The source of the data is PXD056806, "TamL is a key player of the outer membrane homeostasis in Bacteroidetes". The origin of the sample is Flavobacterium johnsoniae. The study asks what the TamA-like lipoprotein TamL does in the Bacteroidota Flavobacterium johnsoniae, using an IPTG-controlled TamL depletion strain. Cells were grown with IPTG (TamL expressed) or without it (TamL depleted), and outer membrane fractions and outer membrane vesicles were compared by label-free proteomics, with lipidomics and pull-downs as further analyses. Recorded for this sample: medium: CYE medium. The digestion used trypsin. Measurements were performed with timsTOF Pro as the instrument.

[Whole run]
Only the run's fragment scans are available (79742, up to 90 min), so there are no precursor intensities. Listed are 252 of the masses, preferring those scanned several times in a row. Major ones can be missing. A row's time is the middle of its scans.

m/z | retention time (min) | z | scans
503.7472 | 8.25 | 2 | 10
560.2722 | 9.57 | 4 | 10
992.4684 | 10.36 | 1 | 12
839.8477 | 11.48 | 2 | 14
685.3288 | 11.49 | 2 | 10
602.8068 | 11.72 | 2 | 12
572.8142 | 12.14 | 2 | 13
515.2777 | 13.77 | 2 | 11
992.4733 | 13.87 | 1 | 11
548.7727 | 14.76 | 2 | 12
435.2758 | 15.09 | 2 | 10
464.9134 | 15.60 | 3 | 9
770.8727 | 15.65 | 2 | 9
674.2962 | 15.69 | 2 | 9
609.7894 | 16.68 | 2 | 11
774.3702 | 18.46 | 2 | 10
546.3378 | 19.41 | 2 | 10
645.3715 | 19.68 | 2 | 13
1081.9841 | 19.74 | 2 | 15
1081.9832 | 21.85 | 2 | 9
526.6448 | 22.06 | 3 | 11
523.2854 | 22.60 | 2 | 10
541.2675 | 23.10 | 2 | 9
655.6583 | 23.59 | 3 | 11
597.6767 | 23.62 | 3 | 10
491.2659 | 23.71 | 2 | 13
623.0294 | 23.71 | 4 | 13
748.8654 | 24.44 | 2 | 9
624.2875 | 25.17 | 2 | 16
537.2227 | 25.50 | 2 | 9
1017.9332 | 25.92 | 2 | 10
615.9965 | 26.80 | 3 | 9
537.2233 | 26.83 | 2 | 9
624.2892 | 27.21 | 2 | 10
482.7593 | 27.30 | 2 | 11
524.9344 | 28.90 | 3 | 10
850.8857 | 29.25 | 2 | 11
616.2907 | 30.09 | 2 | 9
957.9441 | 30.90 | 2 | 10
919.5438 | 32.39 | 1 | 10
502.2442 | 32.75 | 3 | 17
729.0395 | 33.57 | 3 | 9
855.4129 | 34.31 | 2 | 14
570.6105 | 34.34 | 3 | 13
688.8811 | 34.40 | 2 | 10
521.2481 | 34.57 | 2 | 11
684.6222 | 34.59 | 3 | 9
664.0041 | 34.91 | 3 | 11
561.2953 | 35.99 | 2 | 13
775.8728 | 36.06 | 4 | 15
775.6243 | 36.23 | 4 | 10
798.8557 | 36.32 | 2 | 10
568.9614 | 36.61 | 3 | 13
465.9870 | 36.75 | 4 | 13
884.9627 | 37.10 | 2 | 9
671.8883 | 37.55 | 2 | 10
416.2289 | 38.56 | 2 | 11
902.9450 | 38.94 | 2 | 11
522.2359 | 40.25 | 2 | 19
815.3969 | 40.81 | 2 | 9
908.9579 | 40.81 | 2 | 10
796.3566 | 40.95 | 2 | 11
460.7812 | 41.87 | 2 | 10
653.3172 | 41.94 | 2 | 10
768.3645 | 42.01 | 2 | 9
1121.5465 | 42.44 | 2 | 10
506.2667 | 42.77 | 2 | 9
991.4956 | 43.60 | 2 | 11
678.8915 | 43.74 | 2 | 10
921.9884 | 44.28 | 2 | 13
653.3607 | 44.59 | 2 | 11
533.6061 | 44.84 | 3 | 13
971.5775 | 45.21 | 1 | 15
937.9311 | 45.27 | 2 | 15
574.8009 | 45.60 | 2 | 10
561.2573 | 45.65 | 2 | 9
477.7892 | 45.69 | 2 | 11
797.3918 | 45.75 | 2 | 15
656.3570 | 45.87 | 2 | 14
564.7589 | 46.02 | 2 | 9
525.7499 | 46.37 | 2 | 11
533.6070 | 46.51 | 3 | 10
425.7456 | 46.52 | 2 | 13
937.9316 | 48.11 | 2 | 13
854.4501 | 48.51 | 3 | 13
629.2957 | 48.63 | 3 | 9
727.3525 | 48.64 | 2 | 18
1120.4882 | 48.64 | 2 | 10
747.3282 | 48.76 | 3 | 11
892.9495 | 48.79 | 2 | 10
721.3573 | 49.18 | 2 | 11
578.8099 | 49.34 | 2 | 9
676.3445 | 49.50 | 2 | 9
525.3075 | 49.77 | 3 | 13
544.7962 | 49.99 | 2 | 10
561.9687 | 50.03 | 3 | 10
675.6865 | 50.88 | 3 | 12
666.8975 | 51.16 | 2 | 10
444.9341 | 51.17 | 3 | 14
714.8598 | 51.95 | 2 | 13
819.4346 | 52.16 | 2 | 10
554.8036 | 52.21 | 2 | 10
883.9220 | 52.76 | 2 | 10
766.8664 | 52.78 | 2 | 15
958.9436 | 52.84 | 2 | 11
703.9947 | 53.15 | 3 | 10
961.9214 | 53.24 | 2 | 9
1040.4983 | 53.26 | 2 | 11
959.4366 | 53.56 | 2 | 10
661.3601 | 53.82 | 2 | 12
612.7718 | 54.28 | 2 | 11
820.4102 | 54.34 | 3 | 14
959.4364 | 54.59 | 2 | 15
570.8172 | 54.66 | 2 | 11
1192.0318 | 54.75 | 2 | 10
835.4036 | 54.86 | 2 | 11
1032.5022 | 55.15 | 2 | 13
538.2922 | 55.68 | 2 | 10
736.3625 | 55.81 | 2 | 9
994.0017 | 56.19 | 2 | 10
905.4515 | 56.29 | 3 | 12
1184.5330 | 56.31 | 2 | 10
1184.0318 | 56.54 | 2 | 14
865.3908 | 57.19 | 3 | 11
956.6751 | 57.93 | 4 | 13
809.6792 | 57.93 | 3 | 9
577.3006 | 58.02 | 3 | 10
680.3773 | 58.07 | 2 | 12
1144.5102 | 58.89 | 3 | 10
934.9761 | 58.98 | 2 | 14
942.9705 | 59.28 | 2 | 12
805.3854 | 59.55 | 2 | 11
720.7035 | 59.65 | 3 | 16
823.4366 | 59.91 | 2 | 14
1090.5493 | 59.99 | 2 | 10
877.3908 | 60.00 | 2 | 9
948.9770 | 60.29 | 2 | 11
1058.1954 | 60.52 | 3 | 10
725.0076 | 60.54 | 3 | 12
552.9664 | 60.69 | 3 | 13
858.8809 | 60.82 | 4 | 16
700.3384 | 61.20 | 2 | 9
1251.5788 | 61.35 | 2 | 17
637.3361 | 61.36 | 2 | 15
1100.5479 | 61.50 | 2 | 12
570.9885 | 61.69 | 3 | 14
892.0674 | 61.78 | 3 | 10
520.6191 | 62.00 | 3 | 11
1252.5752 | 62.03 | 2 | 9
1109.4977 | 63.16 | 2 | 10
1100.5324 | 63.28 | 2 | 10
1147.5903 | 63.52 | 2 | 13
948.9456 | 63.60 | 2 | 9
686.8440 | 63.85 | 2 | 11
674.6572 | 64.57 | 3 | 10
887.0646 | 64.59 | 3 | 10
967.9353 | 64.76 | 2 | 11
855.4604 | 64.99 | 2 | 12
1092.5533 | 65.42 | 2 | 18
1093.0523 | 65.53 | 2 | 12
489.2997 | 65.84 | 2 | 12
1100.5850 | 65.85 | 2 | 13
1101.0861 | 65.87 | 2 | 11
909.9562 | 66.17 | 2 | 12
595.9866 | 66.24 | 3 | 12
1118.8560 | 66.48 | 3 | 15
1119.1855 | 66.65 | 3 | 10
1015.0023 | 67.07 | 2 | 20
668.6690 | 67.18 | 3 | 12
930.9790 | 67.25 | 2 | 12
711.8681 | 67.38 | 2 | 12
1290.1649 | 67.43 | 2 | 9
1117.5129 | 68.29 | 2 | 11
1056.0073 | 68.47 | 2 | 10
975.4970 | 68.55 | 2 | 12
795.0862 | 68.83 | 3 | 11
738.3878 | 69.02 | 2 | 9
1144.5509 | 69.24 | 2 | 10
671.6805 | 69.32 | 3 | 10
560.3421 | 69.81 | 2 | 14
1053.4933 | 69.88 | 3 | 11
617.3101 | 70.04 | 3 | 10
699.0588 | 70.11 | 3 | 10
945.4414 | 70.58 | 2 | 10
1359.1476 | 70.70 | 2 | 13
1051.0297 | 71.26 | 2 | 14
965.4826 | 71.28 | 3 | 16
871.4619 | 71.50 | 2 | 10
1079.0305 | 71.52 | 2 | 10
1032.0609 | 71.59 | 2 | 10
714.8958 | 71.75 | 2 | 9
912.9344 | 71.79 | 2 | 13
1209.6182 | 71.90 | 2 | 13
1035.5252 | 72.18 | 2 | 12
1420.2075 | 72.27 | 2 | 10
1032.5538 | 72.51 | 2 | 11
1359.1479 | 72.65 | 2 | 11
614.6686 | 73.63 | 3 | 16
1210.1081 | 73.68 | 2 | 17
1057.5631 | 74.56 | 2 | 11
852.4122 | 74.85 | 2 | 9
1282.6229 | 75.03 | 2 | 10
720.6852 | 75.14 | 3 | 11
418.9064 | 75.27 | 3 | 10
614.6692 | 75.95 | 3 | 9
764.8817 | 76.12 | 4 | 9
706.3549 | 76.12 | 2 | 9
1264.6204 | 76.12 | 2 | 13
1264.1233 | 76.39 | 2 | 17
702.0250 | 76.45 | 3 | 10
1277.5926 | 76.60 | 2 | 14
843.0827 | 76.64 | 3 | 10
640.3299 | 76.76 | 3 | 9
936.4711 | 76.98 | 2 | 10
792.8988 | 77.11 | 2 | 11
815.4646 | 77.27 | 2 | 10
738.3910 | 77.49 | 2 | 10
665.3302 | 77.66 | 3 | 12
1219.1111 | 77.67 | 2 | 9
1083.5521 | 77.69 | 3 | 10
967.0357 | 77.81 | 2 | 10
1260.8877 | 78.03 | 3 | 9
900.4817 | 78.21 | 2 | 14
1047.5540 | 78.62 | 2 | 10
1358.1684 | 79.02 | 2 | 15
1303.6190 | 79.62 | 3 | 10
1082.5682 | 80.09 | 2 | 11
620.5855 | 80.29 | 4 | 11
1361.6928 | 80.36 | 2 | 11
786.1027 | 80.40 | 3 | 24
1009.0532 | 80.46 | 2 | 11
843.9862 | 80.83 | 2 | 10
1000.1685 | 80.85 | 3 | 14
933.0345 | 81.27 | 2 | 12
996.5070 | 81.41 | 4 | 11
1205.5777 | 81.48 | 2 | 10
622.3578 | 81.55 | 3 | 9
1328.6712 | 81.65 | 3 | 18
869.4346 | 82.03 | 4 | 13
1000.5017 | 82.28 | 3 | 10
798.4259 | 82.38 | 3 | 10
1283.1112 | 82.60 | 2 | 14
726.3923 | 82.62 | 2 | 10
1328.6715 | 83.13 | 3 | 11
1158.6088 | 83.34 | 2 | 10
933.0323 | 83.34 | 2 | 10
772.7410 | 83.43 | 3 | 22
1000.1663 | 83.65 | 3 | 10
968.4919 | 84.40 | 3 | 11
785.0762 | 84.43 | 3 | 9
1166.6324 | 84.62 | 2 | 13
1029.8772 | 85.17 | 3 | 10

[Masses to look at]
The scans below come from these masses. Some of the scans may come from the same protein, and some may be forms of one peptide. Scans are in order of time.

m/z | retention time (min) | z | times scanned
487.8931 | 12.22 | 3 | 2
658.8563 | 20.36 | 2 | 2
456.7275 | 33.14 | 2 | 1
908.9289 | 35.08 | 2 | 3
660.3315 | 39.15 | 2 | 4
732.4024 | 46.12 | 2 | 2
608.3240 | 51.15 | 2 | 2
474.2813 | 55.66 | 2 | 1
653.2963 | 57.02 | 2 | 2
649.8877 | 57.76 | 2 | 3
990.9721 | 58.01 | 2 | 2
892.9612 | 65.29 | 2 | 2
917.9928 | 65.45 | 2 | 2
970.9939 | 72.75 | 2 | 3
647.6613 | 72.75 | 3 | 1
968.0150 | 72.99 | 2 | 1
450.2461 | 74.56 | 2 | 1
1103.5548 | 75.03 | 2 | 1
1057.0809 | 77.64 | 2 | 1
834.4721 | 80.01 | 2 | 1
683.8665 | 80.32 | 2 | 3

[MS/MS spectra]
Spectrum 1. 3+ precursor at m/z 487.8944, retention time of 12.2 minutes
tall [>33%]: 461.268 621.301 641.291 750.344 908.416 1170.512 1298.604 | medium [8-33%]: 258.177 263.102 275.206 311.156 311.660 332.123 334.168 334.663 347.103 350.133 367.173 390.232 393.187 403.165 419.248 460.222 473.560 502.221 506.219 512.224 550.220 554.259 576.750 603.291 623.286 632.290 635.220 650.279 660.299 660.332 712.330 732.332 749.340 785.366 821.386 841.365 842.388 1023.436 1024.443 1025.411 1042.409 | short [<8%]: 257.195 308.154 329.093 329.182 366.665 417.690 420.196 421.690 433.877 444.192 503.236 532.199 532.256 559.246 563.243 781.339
Matched peaks:
ion	m/z
y2-H2O+	257.20
y2-NH3+	258.18
internal FD	263.10
y2+	275.21
y5++	311.16
internal FDS-H2O	332.12
internal C(cam)AD	347.10
internal FDS	350.13
y6-H2O++	366.67
y3+	390.23
y4+	461.27
y9++	512.22
b4+	554.26
y10-H2O++	576.75
y5-H2O+	603.29
y5+	621.30
b5-H2O+	623.29
b5+	641.29
b6+	712.33
y6-H2O+	732.33
y6+	750.34
y7+	821.39
b7+	841.37
y8+	908.42
y9+	1023.44
y9+ M+1	1024.44
y10+	1170.51
y11+	1298.60
Ranking:
* YKFDSAEC(cam)ADKK: confident, 99%

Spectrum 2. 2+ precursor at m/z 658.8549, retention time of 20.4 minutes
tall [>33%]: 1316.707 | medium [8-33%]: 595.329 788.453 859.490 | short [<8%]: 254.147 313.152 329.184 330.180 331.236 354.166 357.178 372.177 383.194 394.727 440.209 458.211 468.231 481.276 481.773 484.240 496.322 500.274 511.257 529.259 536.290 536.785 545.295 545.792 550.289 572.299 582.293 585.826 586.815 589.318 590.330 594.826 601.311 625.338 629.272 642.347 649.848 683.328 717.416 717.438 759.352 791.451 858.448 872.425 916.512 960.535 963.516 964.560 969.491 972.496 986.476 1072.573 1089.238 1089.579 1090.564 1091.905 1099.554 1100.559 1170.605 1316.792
Matched peaks:
ion	m/z
a4+	329.18
y3+	331.24
internal EEI-H2O	354.17
b4+	357.18
internal EEI	372.18
y7++	394.73
b5-H2O+	440.21
internal KEEI	500.27
b6-H2O+	511.26
b6+	529.26
y10-H2O++	536.29
y10-NH3++	536.79
y10++	545.30
b11++	550.29
y5-NH3+	572.30
b7-H2O+	582.29
y11-H2O++	585.83
y5+	589.32
y11++	594.83
precursor-H2O++	649.85
y6+	717.42
y7+	788.45
y8+	859.49
y9+	960.54
b10+	986.48
y10-NH3+	1072.57
y10+	1089.58
b11+	1099.55
b12+	1170.61
precursor+	1316.71
Ranking:
* GAVETAAKEEIAK: confident, 99%

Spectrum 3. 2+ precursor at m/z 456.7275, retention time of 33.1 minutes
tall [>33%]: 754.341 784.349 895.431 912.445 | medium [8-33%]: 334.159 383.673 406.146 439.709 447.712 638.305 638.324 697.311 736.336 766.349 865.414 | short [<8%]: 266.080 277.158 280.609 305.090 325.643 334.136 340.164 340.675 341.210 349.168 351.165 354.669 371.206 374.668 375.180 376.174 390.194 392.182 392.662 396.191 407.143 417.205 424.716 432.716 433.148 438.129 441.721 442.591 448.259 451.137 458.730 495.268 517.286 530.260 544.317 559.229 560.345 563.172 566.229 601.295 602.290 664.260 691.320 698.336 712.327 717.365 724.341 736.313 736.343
Matched peaks: -
Ranking: unknown

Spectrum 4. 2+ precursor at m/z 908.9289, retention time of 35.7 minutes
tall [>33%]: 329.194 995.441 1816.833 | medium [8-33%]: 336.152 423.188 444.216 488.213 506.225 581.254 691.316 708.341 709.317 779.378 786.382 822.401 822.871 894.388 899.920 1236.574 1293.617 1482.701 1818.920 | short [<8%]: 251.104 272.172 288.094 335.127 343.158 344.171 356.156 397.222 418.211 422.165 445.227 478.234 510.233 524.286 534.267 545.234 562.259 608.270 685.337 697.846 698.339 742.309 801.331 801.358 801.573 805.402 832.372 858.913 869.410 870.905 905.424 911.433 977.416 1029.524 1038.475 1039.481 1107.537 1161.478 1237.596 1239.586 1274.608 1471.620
Matched peaks: -
Ranking: none found

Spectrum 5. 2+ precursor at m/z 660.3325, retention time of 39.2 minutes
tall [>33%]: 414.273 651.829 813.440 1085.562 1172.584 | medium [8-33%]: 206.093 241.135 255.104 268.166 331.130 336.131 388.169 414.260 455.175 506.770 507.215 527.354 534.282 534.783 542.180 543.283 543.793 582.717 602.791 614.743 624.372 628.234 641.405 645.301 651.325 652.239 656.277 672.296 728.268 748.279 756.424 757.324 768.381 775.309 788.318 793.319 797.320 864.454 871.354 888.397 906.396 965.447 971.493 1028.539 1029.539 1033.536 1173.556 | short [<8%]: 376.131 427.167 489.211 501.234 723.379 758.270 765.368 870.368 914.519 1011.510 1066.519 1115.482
Matched peaks:
ion	m/z
internal PVA	268.17
b5-H2O+	388.17
y4+	414.27
b6-H2O+	489.21
b6+	507.22
y5+	527.35
y12-H2O++	534.28
y12-H2O++ M+1	534.78
y12++	543.28
y6-NH3+	624.37
y6+	641.41
precursor-H2O++	651.33
precursor-NH3++	651.83
y7+	756.42
b9-H2O+	775.31
b9+	793.32
y8+	813.44
b10-H2O+	888.40
b10+	906.40
y11-NH3+	1011.51
y11+	1028.54
y11+ M+1	1029.54
y12+	1085.56
y13+	1172.58
b13+	1173.56
Ranking:
* FSGGGTGDNIPVAK: confident, 99%

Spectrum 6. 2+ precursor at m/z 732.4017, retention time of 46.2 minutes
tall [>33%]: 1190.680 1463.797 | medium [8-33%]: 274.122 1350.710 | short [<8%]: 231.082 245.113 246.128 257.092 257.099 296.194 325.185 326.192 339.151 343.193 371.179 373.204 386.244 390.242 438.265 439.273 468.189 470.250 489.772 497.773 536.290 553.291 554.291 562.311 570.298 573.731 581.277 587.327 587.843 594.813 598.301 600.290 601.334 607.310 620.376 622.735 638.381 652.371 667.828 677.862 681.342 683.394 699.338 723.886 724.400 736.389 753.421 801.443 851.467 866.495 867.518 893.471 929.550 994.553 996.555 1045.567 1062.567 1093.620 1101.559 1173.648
Matched peaks:
ion	m/z
y2-NH3+	245.11
a2+	246.13
b2+	274.12
internal PVQ	325.19
b3+	371.18
y3-NH3+	373.20
y3+	390.24
b4+	470.25
y8++	497.77
y4+	553.29
b5-NH3+	581.28
y10-NH3++	587.33
b5+	598.30
y5+	652.37
precursor-NH3++	723.89
y6-NH3+	736.39
y6+	753.42
y7+	866.50
y8+	994.55
y9+	1093.62
y10-NH3+	1173.65
y10+	1190.68
y11+	1350.71
precursor+	1463.80
Ranking:
* IC(cam)PVQITVYKDK: confident, 99%

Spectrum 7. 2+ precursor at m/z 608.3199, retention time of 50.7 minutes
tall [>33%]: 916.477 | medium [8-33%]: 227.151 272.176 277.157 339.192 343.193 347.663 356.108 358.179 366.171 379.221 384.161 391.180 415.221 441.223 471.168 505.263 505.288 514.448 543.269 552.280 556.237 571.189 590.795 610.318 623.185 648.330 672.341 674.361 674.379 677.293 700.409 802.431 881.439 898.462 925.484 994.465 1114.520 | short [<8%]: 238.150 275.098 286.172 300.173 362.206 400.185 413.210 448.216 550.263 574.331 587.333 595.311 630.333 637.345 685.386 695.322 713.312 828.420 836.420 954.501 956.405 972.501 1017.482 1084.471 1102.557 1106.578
Matched peaks:
ion	m/z
a2+	272.18
b2+	300.17
y3+	391.18
y9-NH3++	543.27
y6+	674.38
y7+	802.43
y8-H2O+	898.46
y8+	916.48
y9+	1102.56
Ranking:
* IWNQGLIDEK: confident, 99%

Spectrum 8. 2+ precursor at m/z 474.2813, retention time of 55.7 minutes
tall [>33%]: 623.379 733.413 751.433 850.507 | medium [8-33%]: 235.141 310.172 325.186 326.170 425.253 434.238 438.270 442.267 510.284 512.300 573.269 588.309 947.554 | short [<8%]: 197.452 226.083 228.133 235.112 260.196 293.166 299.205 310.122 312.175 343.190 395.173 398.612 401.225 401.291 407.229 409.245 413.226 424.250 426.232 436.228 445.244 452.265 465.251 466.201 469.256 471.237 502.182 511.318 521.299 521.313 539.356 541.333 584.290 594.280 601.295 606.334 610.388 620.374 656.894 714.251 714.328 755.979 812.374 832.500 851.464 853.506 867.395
Matched peaks:
ion	m/z
internal VQ	228.13
y2+	310.17
b3+	325.19
y3+	409.25
b4+	438.27
internal VQIT	442.27
y4+	510.28
b5-H2O+	521.31
b6-H2O+	620.37
y5+	623.38
y6-H2O+	733.41
y6+	751.43
y7-H2O+	832.50
y7+	850.51
precursor+	947.55
Ranking:
* PVQITVYK: confident, 99%

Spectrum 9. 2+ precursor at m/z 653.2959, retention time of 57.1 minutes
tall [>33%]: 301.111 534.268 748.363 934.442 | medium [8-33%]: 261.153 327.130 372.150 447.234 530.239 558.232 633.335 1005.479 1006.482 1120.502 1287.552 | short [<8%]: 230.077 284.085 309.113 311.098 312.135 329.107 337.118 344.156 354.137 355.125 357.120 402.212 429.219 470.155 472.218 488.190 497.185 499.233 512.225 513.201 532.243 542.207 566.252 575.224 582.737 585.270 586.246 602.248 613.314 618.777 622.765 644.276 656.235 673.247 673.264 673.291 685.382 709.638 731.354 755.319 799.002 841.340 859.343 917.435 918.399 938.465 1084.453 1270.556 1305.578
Matched peaks:
ion	m/z
internal ND	230.08
y3+	261.15
b3-NH3+	284.09
b3+	301.11
a4+	344.16
b4-H2O+	354.14
b4-NH3+	355.13
b4+	372.15
y4+	447.23
internal AWDV	472.22
a5+	530.24
y5+	534.27
b5+	558.23
y6+	633.34
b6-NH3+	656.24
b6+	673.26
y7+	748.36
b8-H2O+	841.34
b8+	859.34
y8+	934.44
y9+	1005.48
b10-H2O+	1084.45
y10+	1120.50
precursor+	1305.58
Ranking:
* ANDAWDVSWGGK: confident, 99%

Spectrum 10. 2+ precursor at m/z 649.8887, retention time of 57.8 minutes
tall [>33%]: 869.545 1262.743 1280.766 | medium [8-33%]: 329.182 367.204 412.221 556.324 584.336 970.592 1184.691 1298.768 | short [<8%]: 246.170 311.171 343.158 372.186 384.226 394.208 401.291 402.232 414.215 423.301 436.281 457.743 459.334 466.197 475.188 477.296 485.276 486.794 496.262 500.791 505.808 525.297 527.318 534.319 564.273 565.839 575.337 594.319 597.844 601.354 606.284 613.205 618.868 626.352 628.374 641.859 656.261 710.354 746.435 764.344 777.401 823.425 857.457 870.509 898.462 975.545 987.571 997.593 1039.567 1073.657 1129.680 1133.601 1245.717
Matched peaks:
ion	m/z
b4-H2O+	311.17
b4+	329.18
b5-H2O+	412.22
y9-NH3++	477.30
y10-H2O++	527.32
y11-NH3++	556.32
y12-H2O++	584.34
b8-H2O+	710.35
b9-H2O+	823.43
y8+	869.55
y9+	970.59
precursor+	1298.77
Ranking:
* LGGTTPNSILVVK: possible, 60%

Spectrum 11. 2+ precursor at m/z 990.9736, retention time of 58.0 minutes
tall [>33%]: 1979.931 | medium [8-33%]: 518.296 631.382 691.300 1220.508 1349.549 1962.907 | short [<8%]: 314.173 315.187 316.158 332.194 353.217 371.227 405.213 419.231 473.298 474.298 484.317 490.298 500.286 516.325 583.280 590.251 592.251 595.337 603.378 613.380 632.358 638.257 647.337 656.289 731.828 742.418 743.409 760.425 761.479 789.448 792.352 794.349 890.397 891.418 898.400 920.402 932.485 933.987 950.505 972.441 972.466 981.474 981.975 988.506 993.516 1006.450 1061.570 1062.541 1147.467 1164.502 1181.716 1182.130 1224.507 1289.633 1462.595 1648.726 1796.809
Matched peaks: -
Ranking: unidentified
Some peaks fit a peptide that may have been co-isolated: IAFSVIEGDQQTTNDADR/2 at m/z 990.47, with b3+ 332.19, b4+ 419.23, b5+ 518.30, y5+ 590.25, b6+ 631.38, y6+ 691.30, b7+ 760.43, y7+ 792.35, y8+ 920.40, y11+ 1220.51, b12+ 1289.63, y12+ 1349.55

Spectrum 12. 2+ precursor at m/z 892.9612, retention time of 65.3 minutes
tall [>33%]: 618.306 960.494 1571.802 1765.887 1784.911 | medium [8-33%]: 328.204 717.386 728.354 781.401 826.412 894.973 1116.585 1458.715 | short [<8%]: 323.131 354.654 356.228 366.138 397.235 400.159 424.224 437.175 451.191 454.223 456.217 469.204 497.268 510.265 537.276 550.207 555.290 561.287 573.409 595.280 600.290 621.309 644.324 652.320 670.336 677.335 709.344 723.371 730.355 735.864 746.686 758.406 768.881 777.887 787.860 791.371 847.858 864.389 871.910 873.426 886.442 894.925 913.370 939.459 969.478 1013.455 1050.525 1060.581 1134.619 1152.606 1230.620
Matched peaks:
ion	m/z
b5-NH3+	424.22
b6-H2O+	537.28
b6+	555.29
y5+	561.29
y6-H2O+	600.29
y6+	618.31
y7+	717.39
y17-NH3++	777.89
y9-NH3+	886.44
y10+	960.49
b11+	969.48
b12-H2O+	1050.53
y12+	1116.59
y13+	1230.62
y16+	1458.72
y17+	1571.80
precursor+	1784.91
Ranking:
* NVLGGNNGVGSVVGDLDAK: confident, 99%

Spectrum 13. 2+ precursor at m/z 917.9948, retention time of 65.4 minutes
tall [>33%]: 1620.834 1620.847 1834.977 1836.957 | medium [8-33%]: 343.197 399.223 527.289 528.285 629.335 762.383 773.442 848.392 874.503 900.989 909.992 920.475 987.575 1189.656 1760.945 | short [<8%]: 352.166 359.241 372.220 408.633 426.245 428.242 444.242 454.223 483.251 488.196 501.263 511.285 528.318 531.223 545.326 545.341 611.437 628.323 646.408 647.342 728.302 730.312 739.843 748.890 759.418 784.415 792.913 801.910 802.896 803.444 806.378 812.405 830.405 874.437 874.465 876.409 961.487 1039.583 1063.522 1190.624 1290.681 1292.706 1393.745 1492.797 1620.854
Matched peaks:
ion	m/z
b3+	343.20
y3+	359.24
b4+	444.24
b5-H2O+	527.29
y5-NH3+	528.32
y5+	545.34
b6-H2O+	628.32
y7+	773.44
y15-H2O++	801.91
b8-H2O+	830.41
b8+	848.39
y8+	874.50
b9+	961.49
y9+	987.58
y11+	1189.66
y12+	1290.68
y14+	1492.80
y15+	1620.85
precursor+	1834.98
Ranking:
* TLQTTTN(deam)SITEVSVLAR: probable, 95%

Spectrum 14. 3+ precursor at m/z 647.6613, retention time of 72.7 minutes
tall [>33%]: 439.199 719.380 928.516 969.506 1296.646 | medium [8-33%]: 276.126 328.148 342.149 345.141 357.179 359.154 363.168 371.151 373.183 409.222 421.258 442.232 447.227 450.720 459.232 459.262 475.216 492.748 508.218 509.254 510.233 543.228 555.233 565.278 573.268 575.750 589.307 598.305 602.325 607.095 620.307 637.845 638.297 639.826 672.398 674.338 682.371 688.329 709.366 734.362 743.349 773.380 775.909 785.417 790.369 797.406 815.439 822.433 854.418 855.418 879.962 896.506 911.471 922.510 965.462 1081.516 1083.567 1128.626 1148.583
Matched peaks:
ion	m/z
y12++	637.85
y13++	719.38
y14++	775.91
y7-H2O+	797.41
y7+	815.44
y8-NH3+	911.47
y8+	928.52
Ranking:
* DAGFIYFGAALPNDKDVK: probable, 90%

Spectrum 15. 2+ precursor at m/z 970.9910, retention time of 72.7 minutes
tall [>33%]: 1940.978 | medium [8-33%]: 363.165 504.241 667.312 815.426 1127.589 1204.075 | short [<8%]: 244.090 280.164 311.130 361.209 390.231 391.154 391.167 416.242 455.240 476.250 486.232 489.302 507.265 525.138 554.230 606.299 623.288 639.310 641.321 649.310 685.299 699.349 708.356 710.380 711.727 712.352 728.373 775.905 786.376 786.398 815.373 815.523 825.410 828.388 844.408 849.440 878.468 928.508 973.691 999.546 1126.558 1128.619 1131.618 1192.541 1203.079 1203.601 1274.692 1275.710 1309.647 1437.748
Same neutral mass as scan 14, in a different charge state and at about the same time. Recurring here: scan 14's y7+, y8+ and y14++.
Matched peaks:
ion	m/z
b3+	244.09
y3+	361.21
a4+	363.17
b4+	391.17
a5+	476.25
b5-H2O+	486.23
y4+	489.30
b5+	504.24
a6+	639.31
b6-H2O+	649.31
b6+	667.31
y13-H2O++	710.38
y14++	775.91
y7+	815.43
y15++	849.44
y8+	928.51
y9+	999.55
b11+	1126.56
y11+	1127.59
y12+	1274.69
y13+	1437.75
precursor+	1940.98
Ranking:
* DAGFIYFGAALPNDKDVK: confident, 99%

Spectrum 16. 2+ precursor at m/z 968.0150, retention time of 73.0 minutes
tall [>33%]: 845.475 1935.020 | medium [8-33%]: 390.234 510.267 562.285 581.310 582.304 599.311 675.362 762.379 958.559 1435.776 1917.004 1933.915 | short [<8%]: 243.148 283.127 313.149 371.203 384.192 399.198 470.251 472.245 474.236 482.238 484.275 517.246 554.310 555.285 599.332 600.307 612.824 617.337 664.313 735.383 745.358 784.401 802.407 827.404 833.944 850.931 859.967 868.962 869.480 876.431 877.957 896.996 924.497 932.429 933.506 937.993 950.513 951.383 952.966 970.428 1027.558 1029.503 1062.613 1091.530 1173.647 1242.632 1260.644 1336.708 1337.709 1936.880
Matched peaks:
ion	m/z
a6+	371.20
y4+	390.23
b6+	399.20
b7-H2O+	482.24
y6+	562.29
b8-H2O+	581.31
b8+	599.31
y7+	675.36
b9+	762.38
y9+	845.48
y18-NH3++	859.97
b10+	876.43
y10+	958.56
y12+	1173.65
b14-H2O+	1242.63
b14+	1260.64
y13+	1336.71
y13+ M+1	1337.71
y14+	1435.78
precursor+	1935.02
Ranking:
* AAGAGATVYNTIGIIGDATAK: confident, 99%

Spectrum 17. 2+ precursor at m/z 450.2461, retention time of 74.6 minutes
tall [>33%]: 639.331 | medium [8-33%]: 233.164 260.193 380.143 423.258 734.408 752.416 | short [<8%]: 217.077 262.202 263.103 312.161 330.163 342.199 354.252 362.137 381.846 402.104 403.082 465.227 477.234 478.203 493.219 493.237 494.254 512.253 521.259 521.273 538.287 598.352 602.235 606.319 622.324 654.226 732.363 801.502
Matched peaks:
ion	m/z
a2+	233.16
y2+	260.19
internal IDT	330.16
internal DTY	380.14
y3+	423.26
b4+	477.23
y5+	639.33
y6-H2O+	734.41
y6+	752.42
Ranking:
* FIDTYIK: probable, 85%
* FITDYIK: unlikely, 10%
These differ by one swap of neighbours.

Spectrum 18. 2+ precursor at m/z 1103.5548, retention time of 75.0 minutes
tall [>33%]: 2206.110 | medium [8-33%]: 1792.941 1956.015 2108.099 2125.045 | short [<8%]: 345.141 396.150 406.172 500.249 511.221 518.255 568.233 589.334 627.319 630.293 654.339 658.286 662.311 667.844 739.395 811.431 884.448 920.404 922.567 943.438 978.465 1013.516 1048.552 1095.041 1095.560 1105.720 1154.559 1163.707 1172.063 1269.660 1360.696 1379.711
Matched peaks: -
Ranking: none found

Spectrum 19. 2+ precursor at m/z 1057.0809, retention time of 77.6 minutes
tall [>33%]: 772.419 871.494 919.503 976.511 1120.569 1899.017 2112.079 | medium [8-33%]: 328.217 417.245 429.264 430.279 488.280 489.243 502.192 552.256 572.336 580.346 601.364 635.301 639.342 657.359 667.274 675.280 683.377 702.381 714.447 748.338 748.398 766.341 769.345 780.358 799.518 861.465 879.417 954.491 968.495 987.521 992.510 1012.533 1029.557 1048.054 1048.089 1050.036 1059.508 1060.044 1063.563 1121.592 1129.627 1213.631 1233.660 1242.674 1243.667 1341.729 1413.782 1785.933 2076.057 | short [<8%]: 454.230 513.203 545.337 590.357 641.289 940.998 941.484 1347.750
Matched peaks:
ion	m/z
b3+	328.22
y3+	417.25
b4+	429.26
y4+	488.28
y5+	601.36
b7-H2O+	683.38
y6+	714.45
b8+	772.42
b9+	871.49
y18-H2O++	941.00
y18-NH3++	941.48
b10-NH3+	968.50
y9-NH3+	1012.53
y9+	1029.56
b12+	1213.63
y11+	1242.67
y11+ M+1	1243.67
y12+	1341.73
y17+	1785.93
y18+	1899.02
Ranking:
* TILTSGQAVNVEEGILALER: confident, 99%

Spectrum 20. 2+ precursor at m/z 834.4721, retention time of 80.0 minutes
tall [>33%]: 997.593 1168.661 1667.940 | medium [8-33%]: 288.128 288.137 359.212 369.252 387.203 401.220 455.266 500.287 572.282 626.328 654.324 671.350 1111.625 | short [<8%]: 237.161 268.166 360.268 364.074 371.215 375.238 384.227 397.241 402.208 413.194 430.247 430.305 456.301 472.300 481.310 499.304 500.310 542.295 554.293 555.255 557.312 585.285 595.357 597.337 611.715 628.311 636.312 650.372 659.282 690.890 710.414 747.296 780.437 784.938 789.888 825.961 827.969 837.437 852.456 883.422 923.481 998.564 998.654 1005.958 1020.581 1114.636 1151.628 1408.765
Matched peaks:
ion	m/z
b3+	288.14
a4+	359.21
internal VLGN	384.23
b4+	387.20
internal GMVL	401.22
y4+	430.31
y9++	499.30
b5+	500.29
b6+	557.31
b7-NH3+	654.32
b7+	671.35
y15++	784.94
precursor-NH3++	825.96
y9+	997.59
y10+	1111.63
y11-NH3+	1151.63
y11+	1168.66
b14+	1408.77
precursor+	1667.94
Ranking:
* VGMVLGNPEIIDAVLK: confident, 99%

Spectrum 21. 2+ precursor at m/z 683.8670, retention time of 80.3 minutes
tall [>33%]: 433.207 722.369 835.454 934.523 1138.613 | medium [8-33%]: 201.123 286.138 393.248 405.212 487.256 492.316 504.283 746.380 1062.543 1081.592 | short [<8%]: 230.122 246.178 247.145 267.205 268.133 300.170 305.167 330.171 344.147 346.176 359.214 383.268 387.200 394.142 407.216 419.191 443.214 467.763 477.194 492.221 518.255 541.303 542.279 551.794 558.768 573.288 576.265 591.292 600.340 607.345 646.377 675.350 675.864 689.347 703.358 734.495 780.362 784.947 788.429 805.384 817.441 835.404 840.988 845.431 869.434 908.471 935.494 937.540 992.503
Matched peaks:
ion	m/z
a2+	201.12
y2+	246.18
internal FV	247.15
b3-H2O+	268.13
b3+	286.14
internal IDD	344.15
y3+	393.25
a4+	405.21
b4+	433.21
internal VIDD	443.21
y8++	467.76
internal DDVF	477.19
y4+	492.32
y9++	541.30
y5+	607.35
precursor-NH3++	675.35
y6+	722.37
y7-H2O+	817.44
y7+	835.45
y8+	934.52
y9+	1081.59
y10+	1138.61
Ranking:
* DIGFVIDDVFVK: confident, 99%

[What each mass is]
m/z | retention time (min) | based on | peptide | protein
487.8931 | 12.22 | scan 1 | YKFDSAEC(cam)ADKK | Lipoprotein (A0A1M7BZZ2)
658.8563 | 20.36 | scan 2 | GAVETAAKEEIAK | Peptidase family M16 domain protein (A5FHP1)
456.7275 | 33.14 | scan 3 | not assigned | -
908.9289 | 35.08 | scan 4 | not assigned | -
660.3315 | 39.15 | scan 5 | FSGGGTGDNIPVAK | Hypothetical lipoprotein (A5FK33)
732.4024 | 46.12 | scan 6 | IC(cam)PVQITVYKDK | rplK
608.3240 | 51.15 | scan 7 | IWNQGLIDEK | HlyD family secretion protein (A0A1M5G416)
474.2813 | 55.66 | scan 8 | PVQITVYK | rplK
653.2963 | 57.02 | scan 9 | ANDAWDVSWGGK | Hypothetical lipoprotein (A5FK33)
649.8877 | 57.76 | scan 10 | LGGTTPNSILVVK (uncertain) | cutC, if the peptide is right
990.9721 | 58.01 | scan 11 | not assigned | -
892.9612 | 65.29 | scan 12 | NVLGGNNGVGSVVGDLDAK | Peptidase family M16 domain protein (A5FHP1)
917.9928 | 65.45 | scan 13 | TLQTTTN(deam)SITEVSVLAR | Hypothetical lipoprotein (A5FK33)
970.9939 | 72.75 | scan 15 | DAGFIYFGAALPNDKDVK | Peptidase family M16 domain protein (A5FHP1)
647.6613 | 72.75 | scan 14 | DAGFIYFGAALPNDKDVK | Peptidase family M16 domain protein (A5FHP1)
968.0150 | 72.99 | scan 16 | AAGAGATVYNTIGIIGDATAK | Hypothetical lipoprotein (A5FK33)
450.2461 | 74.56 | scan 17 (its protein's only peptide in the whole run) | FIDTYIK | AhpC/TSA family protein (A0A1M5W6B3) (rests on one peptide)
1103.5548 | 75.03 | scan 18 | not assigned | -
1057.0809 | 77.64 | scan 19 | TILTSGQAVNVEEGILALER | cutC
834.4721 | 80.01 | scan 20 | VGMVLGNPEIIDAVLK | Aminotransferase (A0A1M5T9E7)
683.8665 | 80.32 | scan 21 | DIGFVIDDVFVK | arginine deiminase (A5FN10)

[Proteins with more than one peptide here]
- Scans 2, 12, 14 and 15: 3 peptides of Peptidase family M16 domain protein (Fjoh_2253, A5FHP1). These scans cover residues 332-349, 671-689 and 811-823 of its 912 residues.
- Scans 5, 9, 13 and 16: 4 peptides of Hypothetical lipoprotein (Fjoh_1407, A5FK33). These scans cover residues 92-108, 265-285, 319-330 and 333-346 of its 366 residues.
- Scans 6 and 8: 2 peptides of Large ribosomal subunit protein uL11 (rplK, A5FIK2). These scans cover residues 53-64 of its 145 residues.